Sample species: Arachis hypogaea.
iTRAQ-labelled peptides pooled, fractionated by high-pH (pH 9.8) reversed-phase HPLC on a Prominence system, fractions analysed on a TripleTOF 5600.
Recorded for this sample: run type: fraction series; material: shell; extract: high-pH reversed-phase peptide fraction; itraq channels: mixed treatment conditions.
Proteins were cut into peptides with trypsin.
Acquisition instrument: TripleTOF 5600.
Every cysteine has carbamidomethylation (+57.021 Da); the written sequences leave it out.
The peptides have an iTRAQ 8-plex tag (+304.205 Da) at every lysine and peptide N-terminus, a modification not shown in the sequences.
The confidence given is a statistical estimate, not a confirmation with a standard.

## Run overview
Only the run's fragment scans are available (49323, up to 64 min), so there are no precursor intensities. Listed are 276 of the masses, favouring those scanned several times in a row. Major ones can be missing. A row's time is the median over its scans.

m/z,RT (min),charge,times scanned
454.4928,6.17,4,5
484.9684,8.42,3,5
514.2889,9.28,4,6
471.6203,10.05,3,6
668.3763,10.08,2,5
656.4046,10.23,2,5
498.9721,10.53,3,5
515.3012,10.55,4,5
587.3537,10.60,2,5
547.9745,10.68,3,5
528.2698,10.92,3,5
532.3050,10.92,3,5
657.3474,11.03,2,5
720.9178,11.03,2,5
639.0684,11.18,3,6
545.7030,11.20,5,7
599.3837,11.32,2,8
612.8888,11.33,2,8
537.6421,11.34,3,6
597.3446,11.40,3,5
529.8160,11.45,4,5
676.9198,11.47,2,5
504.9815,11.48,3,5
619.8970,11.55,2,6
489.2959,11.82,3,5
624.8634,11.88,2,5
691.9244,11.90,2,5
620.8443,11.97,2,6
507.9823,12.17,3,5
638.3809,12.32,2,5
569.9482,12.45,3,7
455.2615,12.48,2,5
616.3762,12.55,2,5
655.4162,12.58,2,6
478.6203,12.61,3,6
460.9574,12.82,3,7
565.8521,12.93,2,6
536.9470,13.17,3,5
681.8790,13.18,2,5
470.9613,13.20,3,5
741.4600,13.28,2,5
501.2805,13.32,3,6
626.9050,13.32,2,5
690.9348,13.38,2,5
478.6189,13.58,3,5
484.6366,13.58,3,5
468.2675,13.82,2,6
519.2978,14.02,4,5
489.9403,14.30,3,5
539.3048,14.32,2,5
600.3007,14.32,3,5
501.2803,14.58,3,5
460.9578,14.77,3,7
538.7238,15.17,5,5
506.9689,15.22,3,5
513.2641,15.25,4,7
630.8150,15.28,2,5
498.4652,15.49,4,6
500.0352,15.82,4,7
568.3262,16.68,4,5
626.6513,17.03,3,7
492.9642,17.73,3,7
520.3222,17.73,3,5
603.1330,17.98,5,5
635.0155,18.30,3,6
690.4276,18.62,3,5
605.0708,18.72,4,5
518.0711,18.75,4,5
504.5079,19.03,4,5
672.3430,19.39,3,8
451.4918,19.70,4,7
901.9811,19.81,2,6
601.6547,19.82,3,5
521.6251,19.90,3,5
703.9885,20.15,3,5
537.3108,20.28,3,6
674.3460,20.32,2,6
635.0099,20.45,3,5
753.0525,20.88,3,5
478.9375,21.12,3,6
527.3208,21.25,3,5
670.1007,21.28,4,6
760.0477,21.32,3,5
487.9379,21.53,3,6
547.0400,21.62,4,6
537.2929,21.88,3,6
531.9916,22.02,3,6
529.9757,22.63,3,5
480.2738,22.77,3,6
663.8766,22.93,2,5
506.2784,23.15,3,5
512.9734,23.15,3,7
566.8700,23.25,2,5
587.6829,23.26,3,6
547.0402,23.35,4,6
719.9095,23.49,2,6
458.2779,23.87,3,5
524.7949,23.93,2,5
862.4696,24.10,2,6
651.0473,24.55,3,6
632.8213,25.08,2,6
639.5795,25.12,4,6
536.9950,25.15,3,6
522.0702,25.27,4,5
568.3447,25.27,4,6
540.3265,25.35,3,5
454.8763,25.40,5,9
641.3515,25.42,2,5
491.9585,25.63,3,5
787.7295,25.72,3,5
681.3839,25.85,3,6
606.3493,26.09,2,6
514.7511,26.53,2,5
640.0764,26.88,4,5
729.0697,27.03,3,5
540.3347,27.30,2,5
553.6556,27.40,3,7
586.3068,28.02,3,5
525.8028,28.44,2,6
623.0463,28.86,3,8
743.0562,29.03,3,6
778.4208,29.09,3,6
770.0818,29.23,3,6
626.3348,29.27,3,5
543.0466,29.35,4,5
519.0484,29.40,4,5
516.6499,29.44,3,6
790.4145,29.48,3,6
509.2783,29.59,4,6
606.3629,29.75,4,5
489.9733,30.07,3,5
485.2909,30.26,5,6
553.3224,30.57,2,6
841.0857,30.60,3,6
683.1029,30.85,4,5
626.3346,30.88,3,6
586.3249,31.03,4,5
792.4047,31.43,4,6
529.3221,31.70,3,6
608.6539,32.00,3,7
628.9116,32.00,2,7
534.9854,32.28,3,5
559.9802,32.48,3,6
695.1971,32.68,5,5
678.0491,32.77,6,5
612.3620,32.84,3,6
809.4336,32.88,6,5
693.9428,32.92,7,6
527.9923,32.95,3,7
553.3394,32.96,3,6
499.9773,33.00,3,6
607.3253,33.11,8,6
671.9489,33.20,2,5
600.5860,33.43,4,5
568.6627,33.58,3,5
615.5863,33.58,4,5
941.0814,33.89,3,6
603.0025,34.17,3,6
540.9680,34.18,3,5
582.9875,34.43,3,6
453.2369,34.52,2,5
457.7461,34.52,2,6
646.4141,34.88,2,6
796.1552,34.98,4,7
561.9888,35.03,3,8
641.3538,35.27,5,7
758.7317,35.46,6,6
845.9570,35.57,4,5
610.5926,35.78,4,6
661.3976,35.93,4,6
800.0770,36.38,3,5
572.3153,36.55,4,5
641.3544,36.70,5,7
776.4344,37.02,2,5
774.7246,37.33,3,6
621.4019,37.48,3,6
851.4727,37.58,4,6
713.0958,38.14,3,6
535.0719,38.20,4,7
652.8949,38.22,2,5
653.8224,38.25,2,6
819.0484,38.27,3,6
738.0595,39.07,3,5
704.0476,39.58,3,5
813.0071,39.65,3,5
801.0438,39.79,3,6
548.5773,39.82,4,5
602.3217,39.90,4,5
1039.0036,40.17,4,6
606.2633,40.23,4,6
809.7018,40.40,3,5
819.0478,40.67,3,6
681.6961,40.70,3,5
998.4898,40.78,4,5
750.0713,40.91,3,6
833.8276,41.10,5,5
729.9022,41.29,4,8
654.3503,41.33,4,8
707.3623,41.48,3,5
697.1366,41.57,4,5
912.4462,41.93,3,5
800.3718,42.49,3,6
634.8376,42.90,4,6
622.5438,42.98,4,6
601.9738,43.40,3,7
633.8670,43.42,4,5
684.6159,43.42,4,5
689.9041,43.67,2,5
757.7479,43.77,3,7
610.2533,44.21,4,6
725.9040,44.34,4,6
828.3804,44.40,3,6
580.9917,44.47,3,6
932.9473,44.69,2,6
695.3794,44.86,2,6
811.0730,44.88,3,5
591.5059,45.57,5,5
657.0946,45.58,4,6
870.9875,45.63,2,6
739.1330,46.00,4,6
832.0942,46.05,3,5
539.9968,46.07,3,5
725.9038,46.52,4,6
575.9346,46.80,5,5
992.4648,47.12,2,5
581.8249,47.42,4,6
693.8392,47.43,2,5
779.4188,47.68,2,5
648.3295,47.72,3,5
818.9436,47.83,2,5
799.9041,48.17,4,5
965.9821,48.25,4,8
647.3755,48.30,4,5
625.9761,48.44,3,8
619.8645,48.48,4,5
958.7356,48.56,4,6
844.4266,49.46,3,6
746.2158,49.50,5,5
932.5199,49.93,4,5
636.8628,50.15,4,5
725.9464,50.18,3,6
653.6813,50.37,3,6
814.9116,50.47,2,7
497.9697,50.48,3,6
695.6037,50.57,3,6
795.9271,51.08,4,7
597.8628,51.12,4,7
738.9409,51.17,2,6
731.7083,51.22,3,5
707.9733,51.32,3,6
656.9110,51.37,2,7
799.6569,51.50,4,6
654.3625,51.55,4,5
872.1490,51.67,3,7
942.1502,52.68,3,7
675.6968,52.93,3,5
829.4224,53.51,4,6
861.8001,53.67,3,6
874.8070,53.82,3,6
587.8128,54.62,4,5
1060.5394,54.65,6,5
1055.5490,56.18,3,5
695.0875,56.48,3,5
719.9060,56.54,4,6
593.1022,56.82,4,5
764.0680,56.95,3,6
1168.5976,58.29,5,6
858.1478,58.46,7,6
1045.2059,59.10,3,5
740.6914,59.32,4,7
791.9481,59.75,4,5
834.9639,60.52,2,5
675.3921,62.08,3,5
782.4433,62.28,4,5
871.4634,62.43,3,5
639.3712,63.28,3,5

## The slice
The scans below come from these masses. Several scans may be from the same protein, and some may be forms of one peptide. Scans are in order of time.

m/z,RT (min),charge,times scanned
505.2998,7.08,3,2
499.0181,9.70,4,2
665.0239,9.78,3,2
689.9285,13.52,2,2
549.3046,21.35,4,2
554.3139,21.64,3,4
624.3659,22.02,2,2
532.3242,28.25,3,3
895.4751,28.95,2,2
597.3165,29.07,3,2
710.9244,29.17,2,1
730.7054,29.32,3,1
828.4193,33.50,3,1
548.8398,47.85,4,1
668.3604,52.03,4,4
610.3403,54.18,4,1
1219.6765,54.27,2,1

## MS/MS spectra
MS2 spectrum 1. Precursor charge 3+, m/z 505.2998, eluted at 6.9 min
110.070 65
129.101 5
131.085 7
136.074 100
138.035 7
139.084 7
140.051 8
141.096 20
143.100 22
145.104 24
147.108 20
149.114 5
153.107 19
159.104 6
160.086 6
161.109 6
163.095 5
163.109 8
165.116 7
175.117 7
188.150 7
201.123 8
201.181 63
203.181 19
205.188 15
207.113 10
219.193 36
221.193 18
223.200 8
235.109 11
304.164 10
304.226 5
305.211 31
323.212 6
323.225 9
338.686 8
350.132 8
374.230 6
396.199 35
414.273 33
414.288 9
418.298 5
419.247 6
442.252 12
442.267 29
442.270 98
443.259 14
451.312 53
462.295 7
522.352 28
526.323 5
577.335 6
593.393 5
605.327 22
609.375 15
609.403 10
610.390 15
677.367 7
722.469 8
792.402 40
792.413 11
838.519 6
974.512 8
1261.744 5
Annotated peaks: {"451.31": "y1 +K", "522.35": "y2 +A", "609.38": "y3 +S", "722.47": "y4 +L", "419.25": "y5(2+) +D", "677.37": "b4", "792.40": "b5 +D", "974.51": "b7-H2O", "305.21": "cleaved tag"}
Proposed sequence: TVN[Deamidated]GDLSAK
Chance of being right: 0.45
Other contenders: something else 0.55

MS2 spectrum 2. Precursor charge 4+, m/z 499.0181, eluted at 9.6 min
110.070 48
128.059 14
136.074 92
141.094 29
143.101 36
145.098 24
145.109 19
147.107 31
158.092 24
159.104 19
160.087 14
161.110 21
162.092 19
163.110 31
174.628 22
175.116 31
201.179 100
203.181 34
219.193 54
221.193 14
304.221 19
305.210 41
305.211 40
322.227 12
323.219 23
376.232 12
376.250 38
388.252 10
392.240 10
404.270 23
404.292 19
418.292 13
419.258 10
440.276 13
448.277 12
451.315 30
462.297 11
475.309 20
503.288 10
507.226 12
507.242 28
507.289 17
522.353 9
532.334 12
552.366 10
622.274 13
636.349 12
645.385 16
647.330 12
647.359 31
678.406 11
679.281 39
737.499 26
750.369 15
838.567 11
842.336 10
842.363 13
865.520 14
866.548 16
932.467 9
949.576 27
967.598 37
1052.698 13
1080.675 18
Annotated peaks: {"175.12": "y1 +R", "507.24": "y4 +SNM", "679.28": "y6 +GD", "842.34": "y7 +Y", "737.50": "b1 +K", "866.55": "b2 +E", "967.60": "b3 +T", "1080.68": "b4 +L", "158.09": "y1-NH3", "949.58": "b3-H2O", "475.31": "b3-H2O(2+)", "532.33": "b4-NH3(2+)", "838.57": "a2", "136.07": "Imm-Y", "305.21": "cleaved tag"}
Proposed sequence: KETLAYGDSNMR
Chance of being right: 0.99
Other contenders: none found

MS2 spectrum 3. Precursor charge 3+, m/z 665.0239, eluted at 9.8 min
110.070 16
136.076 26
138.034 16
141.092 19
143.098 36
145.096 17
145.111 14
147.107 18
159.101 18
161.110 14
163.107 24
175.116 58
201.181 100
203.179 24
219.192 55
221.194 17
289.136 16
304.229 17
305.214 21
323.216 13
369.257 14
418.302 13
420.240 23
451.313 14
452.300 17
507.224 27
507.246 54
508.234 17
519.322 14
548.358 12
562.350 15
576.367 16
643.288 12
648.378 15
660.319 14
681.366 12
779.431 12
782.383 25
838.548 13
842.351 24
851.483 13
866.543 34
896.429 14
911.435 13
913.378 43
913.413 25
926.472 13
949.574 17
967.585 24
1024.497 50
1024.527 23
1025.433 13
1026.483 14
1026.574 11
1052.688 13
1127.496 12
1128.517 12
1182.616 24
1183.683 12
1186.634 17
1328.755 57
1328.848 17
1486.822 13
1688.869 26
Same neutral mass as scan 2, at another charge and at about the same time. Shared peaks include scan 2's b2, b3, y1 and y7.
Annotated peaks: {"175.12": "y1 +R", "507.22": "y4 +SNM", "842.35": "y7 +YGD", "913.38": "y8 +A", "1026.48": "y9 +L", "1127.50": "y10 +T", "369.26": "b1(2+) +K", "866.54": "b2 +E", "967.59": "b3 +T", "576.37": "b5(2+) +LA", "1486.82": "b8 +YGD", "289.14": "y2-NH3", "949.57": "b3-H2O", "838.55": "a2", "136.08": "Imm-Y"}
Proposed sequence: KETLAYGDSNMR
Chance of being right: 0.99
Other contenders: none found

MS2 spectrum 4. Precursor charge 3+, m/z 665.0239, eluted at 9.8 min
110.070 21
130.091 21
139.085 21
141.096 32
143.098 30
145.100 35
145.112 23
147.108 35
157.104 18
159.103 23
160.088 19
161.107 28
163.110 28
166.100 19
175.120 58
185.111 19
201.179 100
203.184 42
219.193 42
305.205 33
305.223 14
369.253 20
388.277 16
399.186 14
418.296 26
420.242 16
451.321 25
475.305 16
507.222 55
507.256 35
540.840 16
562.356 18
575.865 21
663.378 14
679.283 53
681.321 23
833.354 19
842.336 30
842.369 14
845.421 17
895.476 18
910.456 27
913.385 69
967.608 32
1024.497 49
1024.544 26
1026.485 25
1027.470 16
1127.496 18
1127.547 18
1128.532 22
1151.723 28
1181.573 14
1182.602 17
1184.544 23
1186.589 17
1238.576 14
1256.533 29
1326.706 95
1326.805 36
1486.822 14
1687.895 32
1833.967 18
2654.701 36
Same precursor as scan 3 and at about the same time. The peaks in common include scan 3's b1(2+), b8, y1, y4, y7, y8, y9 and y10.
Annotated peaks: {"175.12": "y1 +R", "507.22": "y4 +SNM", "679.28": "y6 +GD", "842.34": "y7 +Y", "913.39": "y8 +A", "1026.49": "y9 +L", "1127.50": "y10 +T", "1256.53": "y11 +E", "369.25": "b1(2+) +K", "967.61": "b3 +ET", "540.84": "b4(2+) +L", "1151.72": "b5 +A", "1486.82": "b8 +YGD", "1687.90": "b10 +SN", "475.31": "b3-H2O(2+)"}
Proposed sequence: KETLAYGDSNMR
Chance of being right: 0.99
Other contenders: none found

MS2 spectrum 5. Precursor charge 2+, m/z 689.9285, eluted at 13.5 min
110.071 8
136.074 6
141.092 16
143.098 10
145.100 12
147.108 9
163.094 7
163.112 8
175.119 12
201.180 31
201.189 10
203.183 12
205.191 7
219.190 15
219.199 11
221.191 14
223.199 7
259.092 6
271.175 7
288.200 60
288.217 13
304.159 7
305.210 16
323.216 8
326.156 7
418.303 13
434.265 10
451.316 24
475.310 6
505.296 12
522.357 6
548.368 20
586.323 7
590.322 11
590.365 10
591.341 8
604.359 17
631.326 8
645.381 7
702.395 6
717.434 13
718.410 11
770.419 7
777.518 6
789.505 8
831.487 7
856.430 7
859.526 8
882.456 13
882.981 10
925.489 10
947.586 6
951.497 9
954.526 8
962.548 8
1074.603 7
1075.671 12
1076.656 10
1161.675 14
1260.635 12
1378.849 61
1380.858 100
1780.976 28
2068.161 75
Annotated peaks: {"451.32": "y1 +K", "548.37": "y2 +P", "789.51": "y4 +QL", "418.30": "b1 +L", "475.31": "b2 +G", "718.41": "b4 +DQ", "831.49": "b5 +L", "1378.85": "parent", "305.21": "cleaved tag"}
Proposed sequence: LGDQLPK
Chance of being right: 0.90
Other contenders: none found

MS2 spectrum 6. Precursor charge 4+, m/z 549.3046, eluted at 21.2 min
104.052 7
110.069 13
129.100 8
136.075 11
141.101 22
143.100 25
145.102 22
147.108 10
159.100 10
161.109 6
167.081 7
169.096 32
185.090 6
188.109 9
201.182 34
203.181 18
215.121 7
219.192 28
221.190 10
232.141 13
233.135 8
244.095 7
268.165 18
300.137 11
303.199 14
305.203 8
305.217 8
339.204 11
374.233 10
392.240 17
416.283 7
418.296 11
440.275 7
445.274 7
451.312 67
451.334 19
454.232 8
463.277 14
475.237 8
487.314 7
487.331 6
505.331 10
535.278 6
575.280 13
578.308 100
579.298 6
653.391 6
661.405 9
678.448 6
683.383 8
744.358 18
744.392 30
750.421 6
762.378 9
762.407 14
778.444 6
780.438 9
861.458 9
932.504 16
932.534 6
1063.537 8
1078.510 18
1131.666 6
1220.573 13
Annotated peaks: {"451.31": "y1 +K", "678.45": "y3 +QV", "1131.67": "y8", "392.24": "b1 +S", "463.28": "b2 +A", "578.31": "b3 +D", "762.41": "b5 +PS", "861.46": "b6 +V", "932.50": "b7 +A", "1063.54": "b8 +M", "445.27": "b2-H2O", "744.39": "b5-H2O", "268.17": "int PAV", "300.14": "int AMP", "339.20": "int PAVA", "454.23": "int PAVAD", "104.05": "Imm-M"}
Proposed sequence: SADPSVAMPAVADQVK
Chance of being right: 0.99
Other contenders: none found

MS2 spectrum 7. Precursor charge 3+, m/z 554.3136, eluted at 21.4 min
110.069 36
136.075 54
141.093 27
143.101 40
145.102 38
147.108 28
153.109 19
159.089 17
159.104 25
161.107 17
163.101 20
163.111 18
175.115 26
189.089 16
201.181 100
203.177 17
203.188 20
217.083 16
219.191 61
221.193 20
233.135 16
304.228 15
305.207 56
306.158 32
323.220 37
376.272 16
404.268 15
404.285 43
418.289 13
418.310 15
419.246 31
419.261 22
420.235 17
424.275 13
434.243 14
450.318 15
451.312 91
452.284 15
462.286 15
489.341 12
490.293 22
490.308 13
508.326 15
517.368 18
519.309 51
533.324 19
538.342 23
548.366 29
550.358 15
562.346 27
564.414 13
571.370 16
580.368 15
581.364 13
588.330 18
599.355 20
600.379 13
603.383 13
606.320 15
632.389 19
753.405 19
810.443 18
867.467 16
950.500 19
Annotated peaks: {"451.31": "y1 +K", "580.37": "y2 +E", "404.29": "b1 +V", "519.31": "b2 +D", "753.41": "b4 +SF", "810.44": "b5 +G", "867.47": "b6 +G", "562.35": "y2-H2O", "588.33": "b3-H2O", "950.50": "b7-H2O"}
Proposed sequence: VDSFGGTLEK
Chance of being right: 0.99
Other contenders: none found

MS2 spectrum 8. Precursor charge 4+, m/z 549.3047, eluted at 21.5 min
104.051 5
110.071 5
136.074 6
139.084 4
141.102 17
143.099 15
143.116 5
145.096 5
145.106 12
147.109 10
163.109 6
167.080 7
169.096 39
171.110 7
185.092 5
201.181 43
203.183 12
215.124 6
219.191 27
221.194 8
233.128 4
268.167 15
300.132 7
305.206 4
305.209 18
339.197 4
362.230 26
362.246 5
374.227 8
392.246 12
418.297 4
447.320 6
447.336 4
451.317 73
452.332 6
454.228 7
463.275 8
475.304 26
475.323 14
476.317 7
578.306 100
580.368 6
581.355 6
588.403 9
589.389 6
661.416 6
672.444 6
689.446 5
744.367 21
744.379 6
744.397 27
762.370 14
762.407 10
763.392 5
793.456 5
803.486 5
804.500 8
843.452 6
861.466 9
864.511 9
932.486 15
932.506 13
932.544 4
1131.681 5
The same precursor as scan 6 and at about the same time. Shared peaks include that scan's b1, b2, b3, b5, b6, b7, y1 and y8.
Annotated peaks: {"451.32": "y1 +K", "864.51": "y5", "1131.68": "y8 +PAV", "392.25": "b1 +S", "463.28": "b2 +A", "578.31": "b3 +D", "762.41": "b5 +PS", "861.47": "b6 +V", "932.51": "b7 +A", "661.42": "y3-NH3", "744.38": "b5-H2O", "843.45": "b6-H2O", "268.17": "int PAV", "454.23": "int PAVAD", "104.05": "Imm-M"}
Proposed sequence: SADPSVAMPAVADQVK
Chance of being right: 0.99
Other contenders: none found

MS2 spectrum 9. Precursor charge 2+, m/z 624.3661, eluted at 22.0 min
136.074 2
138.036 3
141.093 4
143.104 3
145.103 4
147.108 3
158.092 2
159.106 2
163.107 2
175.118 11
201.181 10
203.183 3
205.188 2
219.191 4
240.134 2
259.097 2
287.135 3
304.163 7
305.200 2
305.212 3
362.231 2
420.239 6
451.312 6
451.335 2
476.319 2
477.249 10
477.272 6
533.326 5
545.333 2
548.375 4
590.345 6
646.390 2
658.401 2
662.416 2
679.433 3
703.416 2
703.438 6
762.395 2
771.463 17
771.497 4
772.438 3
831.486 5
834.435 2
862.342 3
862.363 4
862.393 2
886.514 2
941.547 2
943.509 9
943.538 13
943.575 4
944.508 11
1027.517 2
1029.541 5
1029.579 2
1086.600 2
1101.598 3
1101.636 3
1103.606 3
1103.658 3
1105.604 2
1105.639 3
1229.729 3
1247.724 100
Annotated peaks: {"175.12": "y1 +R", "304.16": "y2 +E", "658.40": "y5 +LQL", "771.46": "y6 +I", "886.51": "y7 +D", "362.23": "b1 +G", "590.35": "b3 +DI", "703.44": "b4 +L", "831.49": "b5 +Q", "158.09": "y1-NH3", "287.14": "y2-NH3", "1247.72": "parent", "305.21": "cleaved tag"}
Proposed sequence: GDILQLER
Chance of being right: 0.99
Other contenders: none found

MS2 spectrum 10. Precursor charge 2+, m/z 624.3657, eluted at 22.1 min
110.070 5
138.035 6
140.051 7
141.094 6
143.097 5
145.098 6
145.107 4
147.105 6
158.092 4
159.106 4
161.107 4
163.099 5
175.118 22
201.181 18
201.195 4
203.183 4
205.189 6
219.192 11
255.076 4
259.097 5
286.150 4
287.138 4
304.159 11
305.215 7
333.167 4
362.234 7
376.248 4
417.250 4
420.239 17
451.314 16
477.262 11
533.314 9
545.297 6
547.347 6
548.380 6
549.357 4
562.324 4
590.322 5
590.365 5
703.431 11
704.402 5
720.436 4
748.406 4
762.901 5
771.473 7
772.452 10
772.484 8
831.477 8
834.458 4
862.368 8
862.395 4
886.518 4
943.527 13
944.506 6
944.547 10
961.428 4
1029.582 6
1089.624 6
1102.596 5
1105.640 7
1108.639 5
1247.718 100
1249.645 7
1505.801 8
The same precursor as scan 9 and at about the same time. Shared peaks include that scan's b1, b4, b5, y1, y2 and y6.
Annotated peaks: {"175.12": "y1 +R", "304.16": "y2 +E", "417.25": "y3 +L", "545.30": "y4 +Q", "771.47": "y6 +IL", "362.23": "b1 +G", "477.26": "b2 +D", "703.43": "b4 +IL", "831.48": "b5 +Q", "158.09": "y1-NH3", "286.15": "y2-H2O", "287.14": "y2-NH3", "1247.72": "parent", "305.22": "cleaved tag"}
Proposed sequence: GDILQLER
Chance of being right: 0.99
Other contenders: none found

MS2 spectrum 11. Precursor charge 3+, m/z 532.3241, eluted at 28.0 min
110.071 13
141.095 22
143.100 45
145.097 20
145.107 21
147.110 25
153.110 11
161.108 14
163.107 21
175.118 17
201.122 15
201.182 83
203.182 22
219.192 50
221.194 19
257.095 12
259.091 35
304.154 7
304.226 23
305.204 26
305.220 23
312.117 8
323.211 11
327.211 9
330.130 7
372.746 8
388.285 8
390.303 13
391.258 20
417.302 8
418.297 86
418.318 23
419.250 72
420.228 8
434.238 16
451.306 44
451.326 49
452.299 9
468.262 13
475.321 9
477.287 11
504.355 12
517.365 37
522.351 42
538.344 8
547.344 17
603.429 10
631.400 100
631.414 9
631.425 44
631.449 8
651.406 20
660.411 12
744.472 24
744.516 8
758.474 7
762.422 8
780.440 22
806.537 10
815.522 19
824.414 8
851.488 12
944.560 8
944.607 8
Annotated peaks: {"451.33": "y1 +K", "522.35": "y2 +A", "651.41": "y3 +E", "780.44": "y4 +E", "851.49": "y5 +A", "418.30": "b1 +I", "517.37": "b2 +V", "631.41": "b3 +N", "815.52": "b5 +LA", "944.56": "b6 +E", "762.42": "y4-H2O", "390.30": "a1", "312.12": "int AEE-H2O", "330.13": "int AEE"}
Proposed sequence: IVNLAEEAK
Chance of being right: 0.99
Other contenders: none found

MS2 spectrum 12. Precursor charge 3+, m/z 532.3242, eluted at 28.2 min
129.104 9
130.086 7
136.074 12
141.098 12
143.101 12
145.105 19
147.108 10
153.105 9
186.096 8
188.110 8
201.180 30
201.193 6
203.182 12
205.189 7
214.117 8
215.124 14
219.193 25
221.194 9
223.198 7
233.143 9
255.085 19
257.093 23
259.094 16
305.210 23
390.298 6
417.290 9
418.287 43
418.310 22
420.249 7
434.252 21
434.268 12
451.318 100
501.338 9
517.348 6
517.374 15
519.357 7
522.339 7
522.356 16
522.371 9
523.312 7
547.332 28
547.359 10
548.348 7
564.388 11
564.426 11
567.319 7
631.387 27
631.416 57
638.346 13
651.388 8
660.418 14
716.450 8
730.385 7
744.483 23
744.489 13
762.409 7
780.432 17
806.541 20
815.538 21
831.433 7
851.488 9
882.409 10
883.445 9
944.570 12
Same precursor as scan 11 and at about the same time. Recurring here: that scan's b2, b3, b5, b6, y1, y2, y4 and y5.
Annotated peaks: {"451.32": "y1 +K", "522.36": "y2 +A", "651.39": "y3 +E", "780.43": "y4 +E", "851.49": "y5 +A", "517.37": "b2 +IV", "631.42": "b3 +N", "744.49": "b4 +L", "815.54": "b5 +A", "944.57": "b6 +E", "390.30": "a1"}
Proposed sequence: IVNLAEEAK
Chance of being right: 0.99
Other contenders: none found

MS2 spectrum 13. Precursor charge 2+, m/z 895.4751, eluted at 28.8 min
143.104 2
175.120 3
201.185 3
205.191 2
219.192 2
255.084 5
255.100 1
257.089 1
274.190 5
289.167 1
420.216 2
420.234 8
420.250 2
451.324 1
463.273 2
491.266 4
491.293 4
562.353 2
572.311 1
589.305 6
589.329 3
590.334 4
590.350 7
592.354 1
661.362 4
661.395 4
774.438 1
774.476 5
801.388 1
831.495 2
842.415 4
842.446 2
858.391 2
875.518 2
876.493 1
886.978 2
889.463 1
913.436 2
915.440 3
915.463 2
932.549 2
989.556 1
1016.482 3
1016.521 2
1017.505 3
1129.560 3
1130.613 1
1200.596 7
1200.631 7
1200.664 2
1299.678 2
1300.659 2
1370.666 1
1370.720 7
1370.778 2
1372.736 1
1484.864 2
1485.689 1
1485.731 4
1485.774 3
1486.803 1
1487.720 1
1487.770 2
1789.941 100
Annotated peaks: {"175.12": "y1 +R", "274.19": "y2 +V", "589.31": "y4 +WE", "801.39": "y6 +PD", "915.44": "y8 +GG", "1016.48": "y9 +T", "1129.56": "y10 +L", "1200.60": "y11 +A", "1299.68": "y12 +V", "1370.72": "y13 +A", "420.23": "b1 +D", "590.35": "b3 +AV", "661.40": "b4 +A", "774.48": "b5 +L", "875.52": "b6 +T", "932.55": "b7 +G", "989.56": "b8 +G", "463.27": "a2", "562.35": "a3", "886.98": "parent-NH3(2+)", "1789.94": "parent"}
Proposed sequence: DAVALTGGPDWEVR
Chance of being right: 0.99
Other contenders: none found

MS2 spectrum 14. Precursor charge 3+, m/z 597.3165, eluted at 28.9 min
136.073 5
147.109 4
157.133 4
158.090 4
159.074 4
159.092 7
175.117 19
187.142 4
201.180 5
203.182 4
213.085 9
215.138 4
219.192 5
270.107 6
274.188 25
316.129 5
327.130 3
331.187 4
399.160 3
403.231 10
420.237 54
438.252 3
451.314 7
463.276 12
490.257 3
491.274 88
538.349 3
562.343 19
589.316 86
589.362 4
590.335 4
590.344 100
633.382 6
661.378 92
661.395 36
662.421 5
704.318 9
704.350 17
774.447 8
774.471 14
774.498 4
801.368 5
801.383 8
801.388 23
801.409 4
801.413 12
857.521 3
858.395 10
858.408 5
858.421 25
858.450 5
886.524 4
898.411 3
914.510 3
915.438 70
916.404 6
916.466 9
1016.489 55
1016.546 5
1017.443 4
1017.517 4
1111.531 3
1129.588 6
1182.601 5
Same neutral mass as scan 13, at another charge and at about the same time. Shared peaks include that scan's b3, b5, y1, y2, y4, y6, y8 and y9.
Annotated peaks: {"175.12": "y1 +R", "274.19": "y2 +V", "403.23": "y3 +E", "589.32": "y4 +W", "704.35": "y5 +D", "801.39": "y6 +P", "858.41": "y7 +G", "915.44": "y8 +G", "1016.49": "y9 +T", "420.24": "b1 +D", "491.27": "b2 +A", "590.34": "b3 +V", "661.38": "b4 +A", "774.47": "b5 +L", "158.09": "y1-NH3", "898.41": "y8-NH3", "1111.53": "y10-H2O", "1182.60": "y11-H2O", "914.51": "b7-H2O", "463.28": "a2", "562.34": "a3", "187.14": "int LT-CO", "213.09": "int PD", "215.14": "int LT", "270.11": "int GPD", "316.13": "int WE", "327.13": "int GGPD", "159.09": "Imm-W"}
Proposed sequence: DAVALTGGPDWEVR
Chance of being right: 0.99
Other contenders: none found

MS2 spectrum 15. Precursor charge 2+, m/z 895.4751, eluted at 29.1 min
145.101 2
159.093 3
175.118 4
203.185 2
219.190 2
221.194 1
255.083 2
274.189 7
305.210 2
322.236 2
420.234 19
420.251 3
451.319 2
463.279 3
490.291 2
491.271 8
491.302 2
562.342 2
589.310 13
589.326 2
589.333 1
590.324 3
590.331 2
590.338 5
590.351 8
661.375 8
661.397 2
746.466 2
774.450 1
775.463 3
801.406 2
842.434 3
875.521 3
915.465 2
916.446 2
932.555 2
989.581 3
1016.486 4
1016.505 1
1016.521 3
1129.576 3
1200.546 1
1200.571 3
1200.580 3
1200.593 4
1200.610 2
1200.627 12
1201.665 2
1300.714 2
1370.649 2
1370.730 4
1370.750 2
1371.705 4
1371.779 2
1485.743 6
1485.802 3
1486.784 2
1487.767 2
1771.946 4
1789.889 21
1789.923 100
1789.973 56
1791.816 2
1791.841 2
The same precursor as scan 13 and at about the same time. The peaks in common include scan 13's b6, y1, y2, y4, y9, y10, y11 and y13.
Annotated peaks: {"175.12": "y1 +R", "274.19": "y2 +V", "589.31": "y4 +WE", "1016.49": "y9", "1129.58": "y10 +L", "1200.59": "y11 +A", "1370.73": "y13 +AV", "420.23": "b1 +D", "491.27": "b2 +A", "590.35": "b3 +V", "661.38": "b4 +A", "875.52": "b6 +LT", "463.28": "a2", "562.34": "a3", "159.09": "Imm-W"}
Proposed sequence: DAVALTGGPDWEVR
Chance of being right: 0.99
Other contenders: none found

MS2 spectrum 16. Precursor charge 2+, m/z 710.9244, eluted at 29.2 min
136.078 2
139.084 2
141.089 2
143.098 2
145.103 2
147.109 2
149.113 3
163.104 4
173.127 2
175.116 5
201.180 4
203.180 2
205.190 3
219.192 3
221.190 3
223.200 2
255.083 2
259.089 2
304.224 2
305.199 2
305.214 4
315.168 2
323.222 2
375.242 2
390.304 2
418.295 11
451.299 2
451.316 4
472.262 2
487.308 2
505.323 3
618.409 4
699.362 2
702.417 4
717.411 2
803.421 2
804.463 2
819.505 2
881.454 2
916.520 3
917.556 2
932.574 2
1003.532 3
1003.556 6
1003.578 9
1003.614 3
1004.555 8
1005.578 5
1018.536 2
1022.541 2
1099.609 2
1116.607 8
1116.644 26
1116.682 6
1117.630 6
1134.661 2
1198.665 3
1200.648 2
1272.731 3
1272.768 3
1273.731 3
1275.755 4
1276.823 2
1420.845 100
Annotated peaks: {"175.12": "y1 +R", "375.24": "y3 +SL", "803.42": "y7", "916.52": "y8 +L", "1003.56": "y9 +S", "418.30": "b1 +L", "505.32": "b2 +S", "618.41": "b3 +L", "932.57": "b6 +SNI", "1116.61": "b8-NH3", "390.30": "a1", "702.42": "parent-NH3(2+)", "1420.85": "parent", "305.21": "cleaved tag"}
Proposed sequence: LSLSNINSLR
Chance of being right: 0.99
Other contenders: none found

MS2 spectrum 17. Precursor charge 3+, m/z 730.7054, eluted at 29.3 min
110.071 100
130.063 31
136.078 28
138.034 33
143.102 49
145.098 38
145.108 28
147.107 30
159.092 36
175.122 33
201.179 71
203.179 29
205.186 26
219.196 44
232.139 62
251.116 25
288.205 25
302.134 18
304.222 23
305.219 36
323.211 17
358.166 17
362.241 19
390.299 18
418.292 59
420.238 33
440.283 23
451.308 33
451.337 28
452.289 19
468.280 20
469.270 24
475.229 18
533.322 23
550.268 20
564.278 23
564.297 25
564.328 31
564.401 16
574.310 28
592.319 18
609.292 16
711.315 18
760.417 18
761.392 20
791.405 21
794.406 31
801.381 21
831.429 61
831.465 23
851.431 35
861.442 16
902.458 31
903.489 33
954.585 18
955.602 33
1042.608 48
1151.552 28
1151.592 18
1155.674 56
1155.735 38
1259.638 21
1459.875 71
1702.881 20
Annotated peaks: {"175.12": "y1 +R", "232.14": "y2 +G", "475.23": "y5 +AGD", "831.43": "y9", "902.46": "y10 +A", "564.30": "b2 +MQ", "794.41": "b4 +MV", "851.43": "b5 +G", "1151.55": "b7 +WN", "110.07": "Imm-H", "159.09": "Imm-W"}
Proposed sequence: MQMVGWNHAASVVAGDGR
Chance of being right: 0.90
Other contenders: none found

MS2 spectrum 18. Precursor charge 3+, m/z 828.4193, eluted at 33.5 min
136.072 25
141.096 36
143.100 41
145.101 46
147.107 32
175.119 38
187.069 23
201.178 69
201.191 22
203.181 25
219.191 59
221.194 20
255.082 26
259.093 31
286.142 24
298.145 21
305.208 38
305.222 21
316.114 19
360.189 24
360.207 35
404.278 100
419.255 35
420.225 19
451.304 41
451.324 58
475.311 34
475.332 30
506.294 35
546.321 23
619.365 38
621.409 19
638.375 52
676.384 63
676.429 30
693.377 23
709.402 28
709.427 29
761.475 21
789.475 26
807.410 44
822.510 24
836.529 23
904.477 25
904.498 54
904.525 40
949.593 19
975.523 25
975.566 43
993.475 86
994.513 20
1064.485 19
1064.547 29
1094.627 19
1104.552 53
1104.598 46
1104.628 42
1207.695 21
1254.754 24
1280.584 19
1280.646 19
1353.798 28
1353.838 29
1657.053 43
Annotated peaks: {"175.12": "y1 +R", "693.38": "y6", "807.41": "y7 +N", "993.48": "y9 +GE", "1280.58": "y12 +SEA", "419.26": "b1 +N", "506.29": "b2 +S", "619.37": "b3 +L", "676.38": "b4 +G", "789.48": "b5 +L", "904.50": "b6 +D", "975.52": "b7 +A", "1104.60": "b8 +E", "286.14": "int GLD", "316.11": "int DAE"}
Proposed sequence: NSLGLDAEVSEAGENFSVGQR
Chance of being right: 0.99
Other contenders: none found

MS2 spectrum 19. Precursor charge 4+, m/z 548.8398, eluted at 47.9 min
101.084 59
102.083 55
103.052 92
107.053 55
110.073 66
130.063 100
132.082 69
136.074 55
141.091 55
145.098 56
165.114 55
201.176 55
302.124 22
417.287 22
Annotated peaks: {"417.29": "y5(2+)"}
Proposed sequence: MRLQIANEVVVALK
Chance of being right: 0.40
Other contenders: something else 0.60

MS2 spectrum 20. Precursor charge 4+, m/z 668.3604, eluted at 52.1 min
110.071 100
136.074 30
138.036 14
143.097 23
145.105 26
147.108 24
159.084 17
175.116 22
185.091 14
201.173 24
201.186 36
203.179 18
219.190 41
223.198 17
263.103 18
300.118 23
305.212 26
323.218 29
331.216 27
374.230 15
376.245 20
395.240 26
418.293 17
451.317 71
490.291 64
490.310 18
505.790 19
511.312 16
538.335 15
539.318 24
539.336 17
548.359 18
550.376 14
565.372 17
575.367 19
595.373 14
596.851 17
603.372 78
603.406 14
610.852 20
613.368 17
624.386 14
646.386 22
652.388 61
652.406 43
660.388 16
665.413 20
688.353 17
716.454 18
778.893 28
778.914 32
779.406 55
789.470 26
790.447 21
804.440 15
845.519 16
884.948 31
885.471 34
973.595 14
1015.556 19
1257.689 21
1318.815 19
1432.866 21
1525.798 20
Annotated peaks: {"175.12": "y1 +R", "331.22": "y2 +R", "1257.69": "y11", "778.91": "y14(2+) +PSD", "884.95": "y16(2+) +PD", "539.32": "b2 +SF", "652.41": "b3 +L", "789.47": "b4 +H", "395.24": "b4(2+)", "511.31": "a2", "110.07": "Imm-H"}
Proposed sequence: SFLHLPDPSDLLAQADSLDRR
Chance of being right: 0.90
Other contenders: none found

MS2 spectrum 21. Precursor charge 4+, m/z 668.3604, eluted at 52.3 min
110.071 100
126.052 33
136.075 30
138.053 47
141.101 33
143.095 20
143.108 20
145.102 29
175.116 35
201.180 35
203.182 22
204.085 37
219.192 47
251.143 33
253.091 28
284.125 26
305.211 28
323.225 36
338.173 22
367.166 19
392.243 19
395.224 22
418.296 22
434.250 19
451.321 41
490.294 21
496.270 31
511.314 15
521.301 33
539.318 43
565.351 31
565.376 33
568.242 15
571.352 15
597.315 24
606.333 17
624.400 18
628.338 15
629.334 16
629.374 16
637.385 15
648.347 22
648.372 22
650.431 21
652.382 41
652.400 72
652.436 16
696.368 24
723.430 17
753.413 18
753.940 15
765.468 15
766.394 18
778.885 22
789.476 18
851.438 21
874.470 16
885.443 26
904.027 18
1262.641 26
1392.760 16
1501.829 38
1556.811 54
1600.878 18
The same precursor as scan 20 and at about the same time. Recurring here: that scan's b2, b3 and y1.
Annotated peaks: {"175.12": "y1 +R", "1556.81": "y14", "392.24": "b1 +S", "539.32": "b2 +F", "652.40": "b3 +L", "395.22": "b4(2+) +H", "606.33": "b8(2+)", "629.33": "y5-NH3", "521.30": "b2-H2O", "511.31": "a2", "624.40": "a3", "110.07": "Imm-H", "305.21": "cleaved tag"}
Proposed sequence: SFLHLPDPSDLLAQADSLDRR
Chance of being right: 0.90
Other contenders: none found

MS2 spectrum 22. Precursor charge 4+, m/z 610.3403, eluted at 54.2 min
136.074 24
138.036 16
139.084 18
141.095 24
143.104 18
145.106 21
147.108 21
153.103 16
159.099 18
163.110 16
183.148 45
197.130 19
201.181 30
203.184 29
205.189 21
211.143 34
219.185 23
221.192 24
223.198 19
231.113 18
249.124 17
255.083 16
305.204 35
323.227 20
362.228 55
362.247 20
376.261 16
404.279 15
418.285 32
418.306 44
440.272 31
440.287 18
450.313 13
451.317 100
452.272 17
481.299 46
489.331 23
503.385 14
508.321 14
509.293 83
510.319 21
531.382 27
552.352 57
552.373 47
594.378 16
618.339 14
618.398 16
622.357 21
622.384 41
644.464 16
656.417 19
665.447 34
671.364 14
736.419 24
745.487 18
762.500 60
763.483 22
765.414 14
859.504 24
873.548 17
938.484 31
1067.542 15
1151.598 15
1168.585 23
Annotated peaks: {"451.32": "y1 +K", "552.37": "y2 +T", "665.45": "y3 +L", "762.50": "y4 +P", "362.23": "b1 +G", "509.29": "b2 +F", "622.38": "b3 +L", "736.42": "b4 +N", "938.48": "b6 +SD", "1067.54": "b7 +E", "1168.59": "b8 +T", "745.49": "y4-NH3", "481.30": "a2"}
Proposed sequence: GFLNSDETLFTFPLTK
Chance of being right: 0.99
Other contenders: none found

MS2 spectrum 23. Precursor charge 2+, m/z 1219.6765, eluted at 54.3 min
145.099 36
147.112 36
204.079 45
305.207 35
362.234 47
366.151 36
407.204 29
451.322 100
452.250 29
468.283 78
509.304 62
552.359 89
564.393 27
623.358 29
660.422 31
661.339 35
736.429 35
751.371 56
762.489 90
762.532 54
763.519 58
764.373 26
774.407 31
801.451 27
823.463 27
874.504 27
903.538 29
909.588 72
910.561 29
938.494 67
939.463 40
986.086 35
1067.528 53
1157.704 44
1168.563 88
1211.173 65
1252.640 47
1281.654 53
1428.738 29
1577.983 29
The same neutral mass as scan 22, at another charge and at about the same time. Recurring here: scan 22's b1, b2, b4, b6, b7, b8, y1 and y4.
Annotated peaks: {"451.32": "y1 +K", "552.36": "y2 +T", "762.49": "y4 +PL", "909.59": "y5 +F", "1157.70": "y7 +FT", "362.23": "b1 +G", "509.30": "b2 +F", "736.43": "b4 +LN", "823.46": "b5 +S", "938.49": "b6 +D", "1067.53": "b7 +E", "1168.56": "b8 +T", "1281.65": "b9 +L", "1428.74": "b10 +F", "1211.17": "parent-NH3(2+)"}
Proposed sequence: GFLNSDETLFTFPLTK
Chance of being right: 0.99
Other contenders: none found

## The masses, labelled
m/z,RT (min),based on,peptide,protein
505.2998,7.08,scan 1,TVN[Deamidated]GDLSAK (only a guess),"glutamate--tRNA ligase (A0A445BLF5), if the peptide is right"
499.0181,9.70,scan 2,KETLAYGDSNMR,glutamate--tRNA ligase (A0A445BLF5)
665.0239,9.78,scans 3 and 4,KETLAYGDSNMR,glutamate--tRNA ligase (A0A445BLF5)
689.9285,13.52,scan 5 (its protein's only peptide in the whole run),LGDQLPK,Beta-glucosidase (A0A444XZY0) (rests on one peptide)
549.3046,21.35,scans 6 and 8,SADPSVAMPAVADQVK,glutamate--tRNA ligase (A0A445BLF5)
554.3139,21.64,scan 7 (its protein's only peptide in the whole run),VDSFGGTLEK,DUF1350 domain-containing protein (A0A445CX02) (rests on one peptide)
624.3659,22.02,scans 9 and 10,GDILQLER,glutamate--tRNA ligase (A0A445BLF5)
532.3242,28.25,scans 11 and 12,IVNLAEEAK,Mitochondrial adenine nucleotide transporter (A0A444YKZ2)
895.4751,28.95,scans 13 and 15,DAVALTGGPDWEVR,Peroxidase (A0A445B449)
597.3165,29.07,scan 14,DAVALTGGPDWEVR,Peroxidase (A0A445B449)
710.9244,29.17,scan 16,LSLSNINSLR,Peroxidase (A0A445B449)
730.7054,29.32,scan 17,MQMVGWNHAASVVAGDGR,Mitochondrial adenine nucleotide transporter (A0A444YKZ2)
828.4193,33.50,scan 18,NSLGLDAEVSEAGENFSVGQR,ABC-type xenobiotic transporter (A0A445BCC1)
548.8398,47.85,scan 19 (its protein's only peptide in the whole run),MRLQIANEVVVALK (only a guess),"Protein kinase domain-containing protein (A0A444Y061), if the peptide is right (rests on one peptide)"
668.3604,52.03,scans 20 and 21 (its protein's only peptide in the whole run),SFLHLPDPSDLLAQADSLDRR,GATA (rests on one peptide)
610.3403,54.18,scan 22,GFLNSDETLFTFPLTK,Peroxidase (A0A445B449)
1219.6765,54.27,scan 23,GFLNSDETLFTFPLTK,Peroxidase (A0A445B449)

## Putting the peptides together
- Scans 2, 3, 4, 6, 8, 9 and 10: 3 peptides of glutamate--tRNA ligase (Ahy_A09g045063, A0A445BLF5). These scans cover residues 762-777, 1258-1269 and 1274-1281 of its 1311 residues. Scan 1 may belong here too.
- Scans 11, 12 and 17: 2 peptides of Mitochondrial adenine nucleotide transporter (Ahy_B06g081417, A0A444YKZ2). These scans cover residues 7-15 and 300-317 of its 380 residues.
- Scans 13, 14, 15, 16, 22 and 23: 3 peptides of Peroxidase (Ahy_A10g047994, A0A445B449). These scans cover residues 91-100, 132-145 and 265-280 of its 344 residues.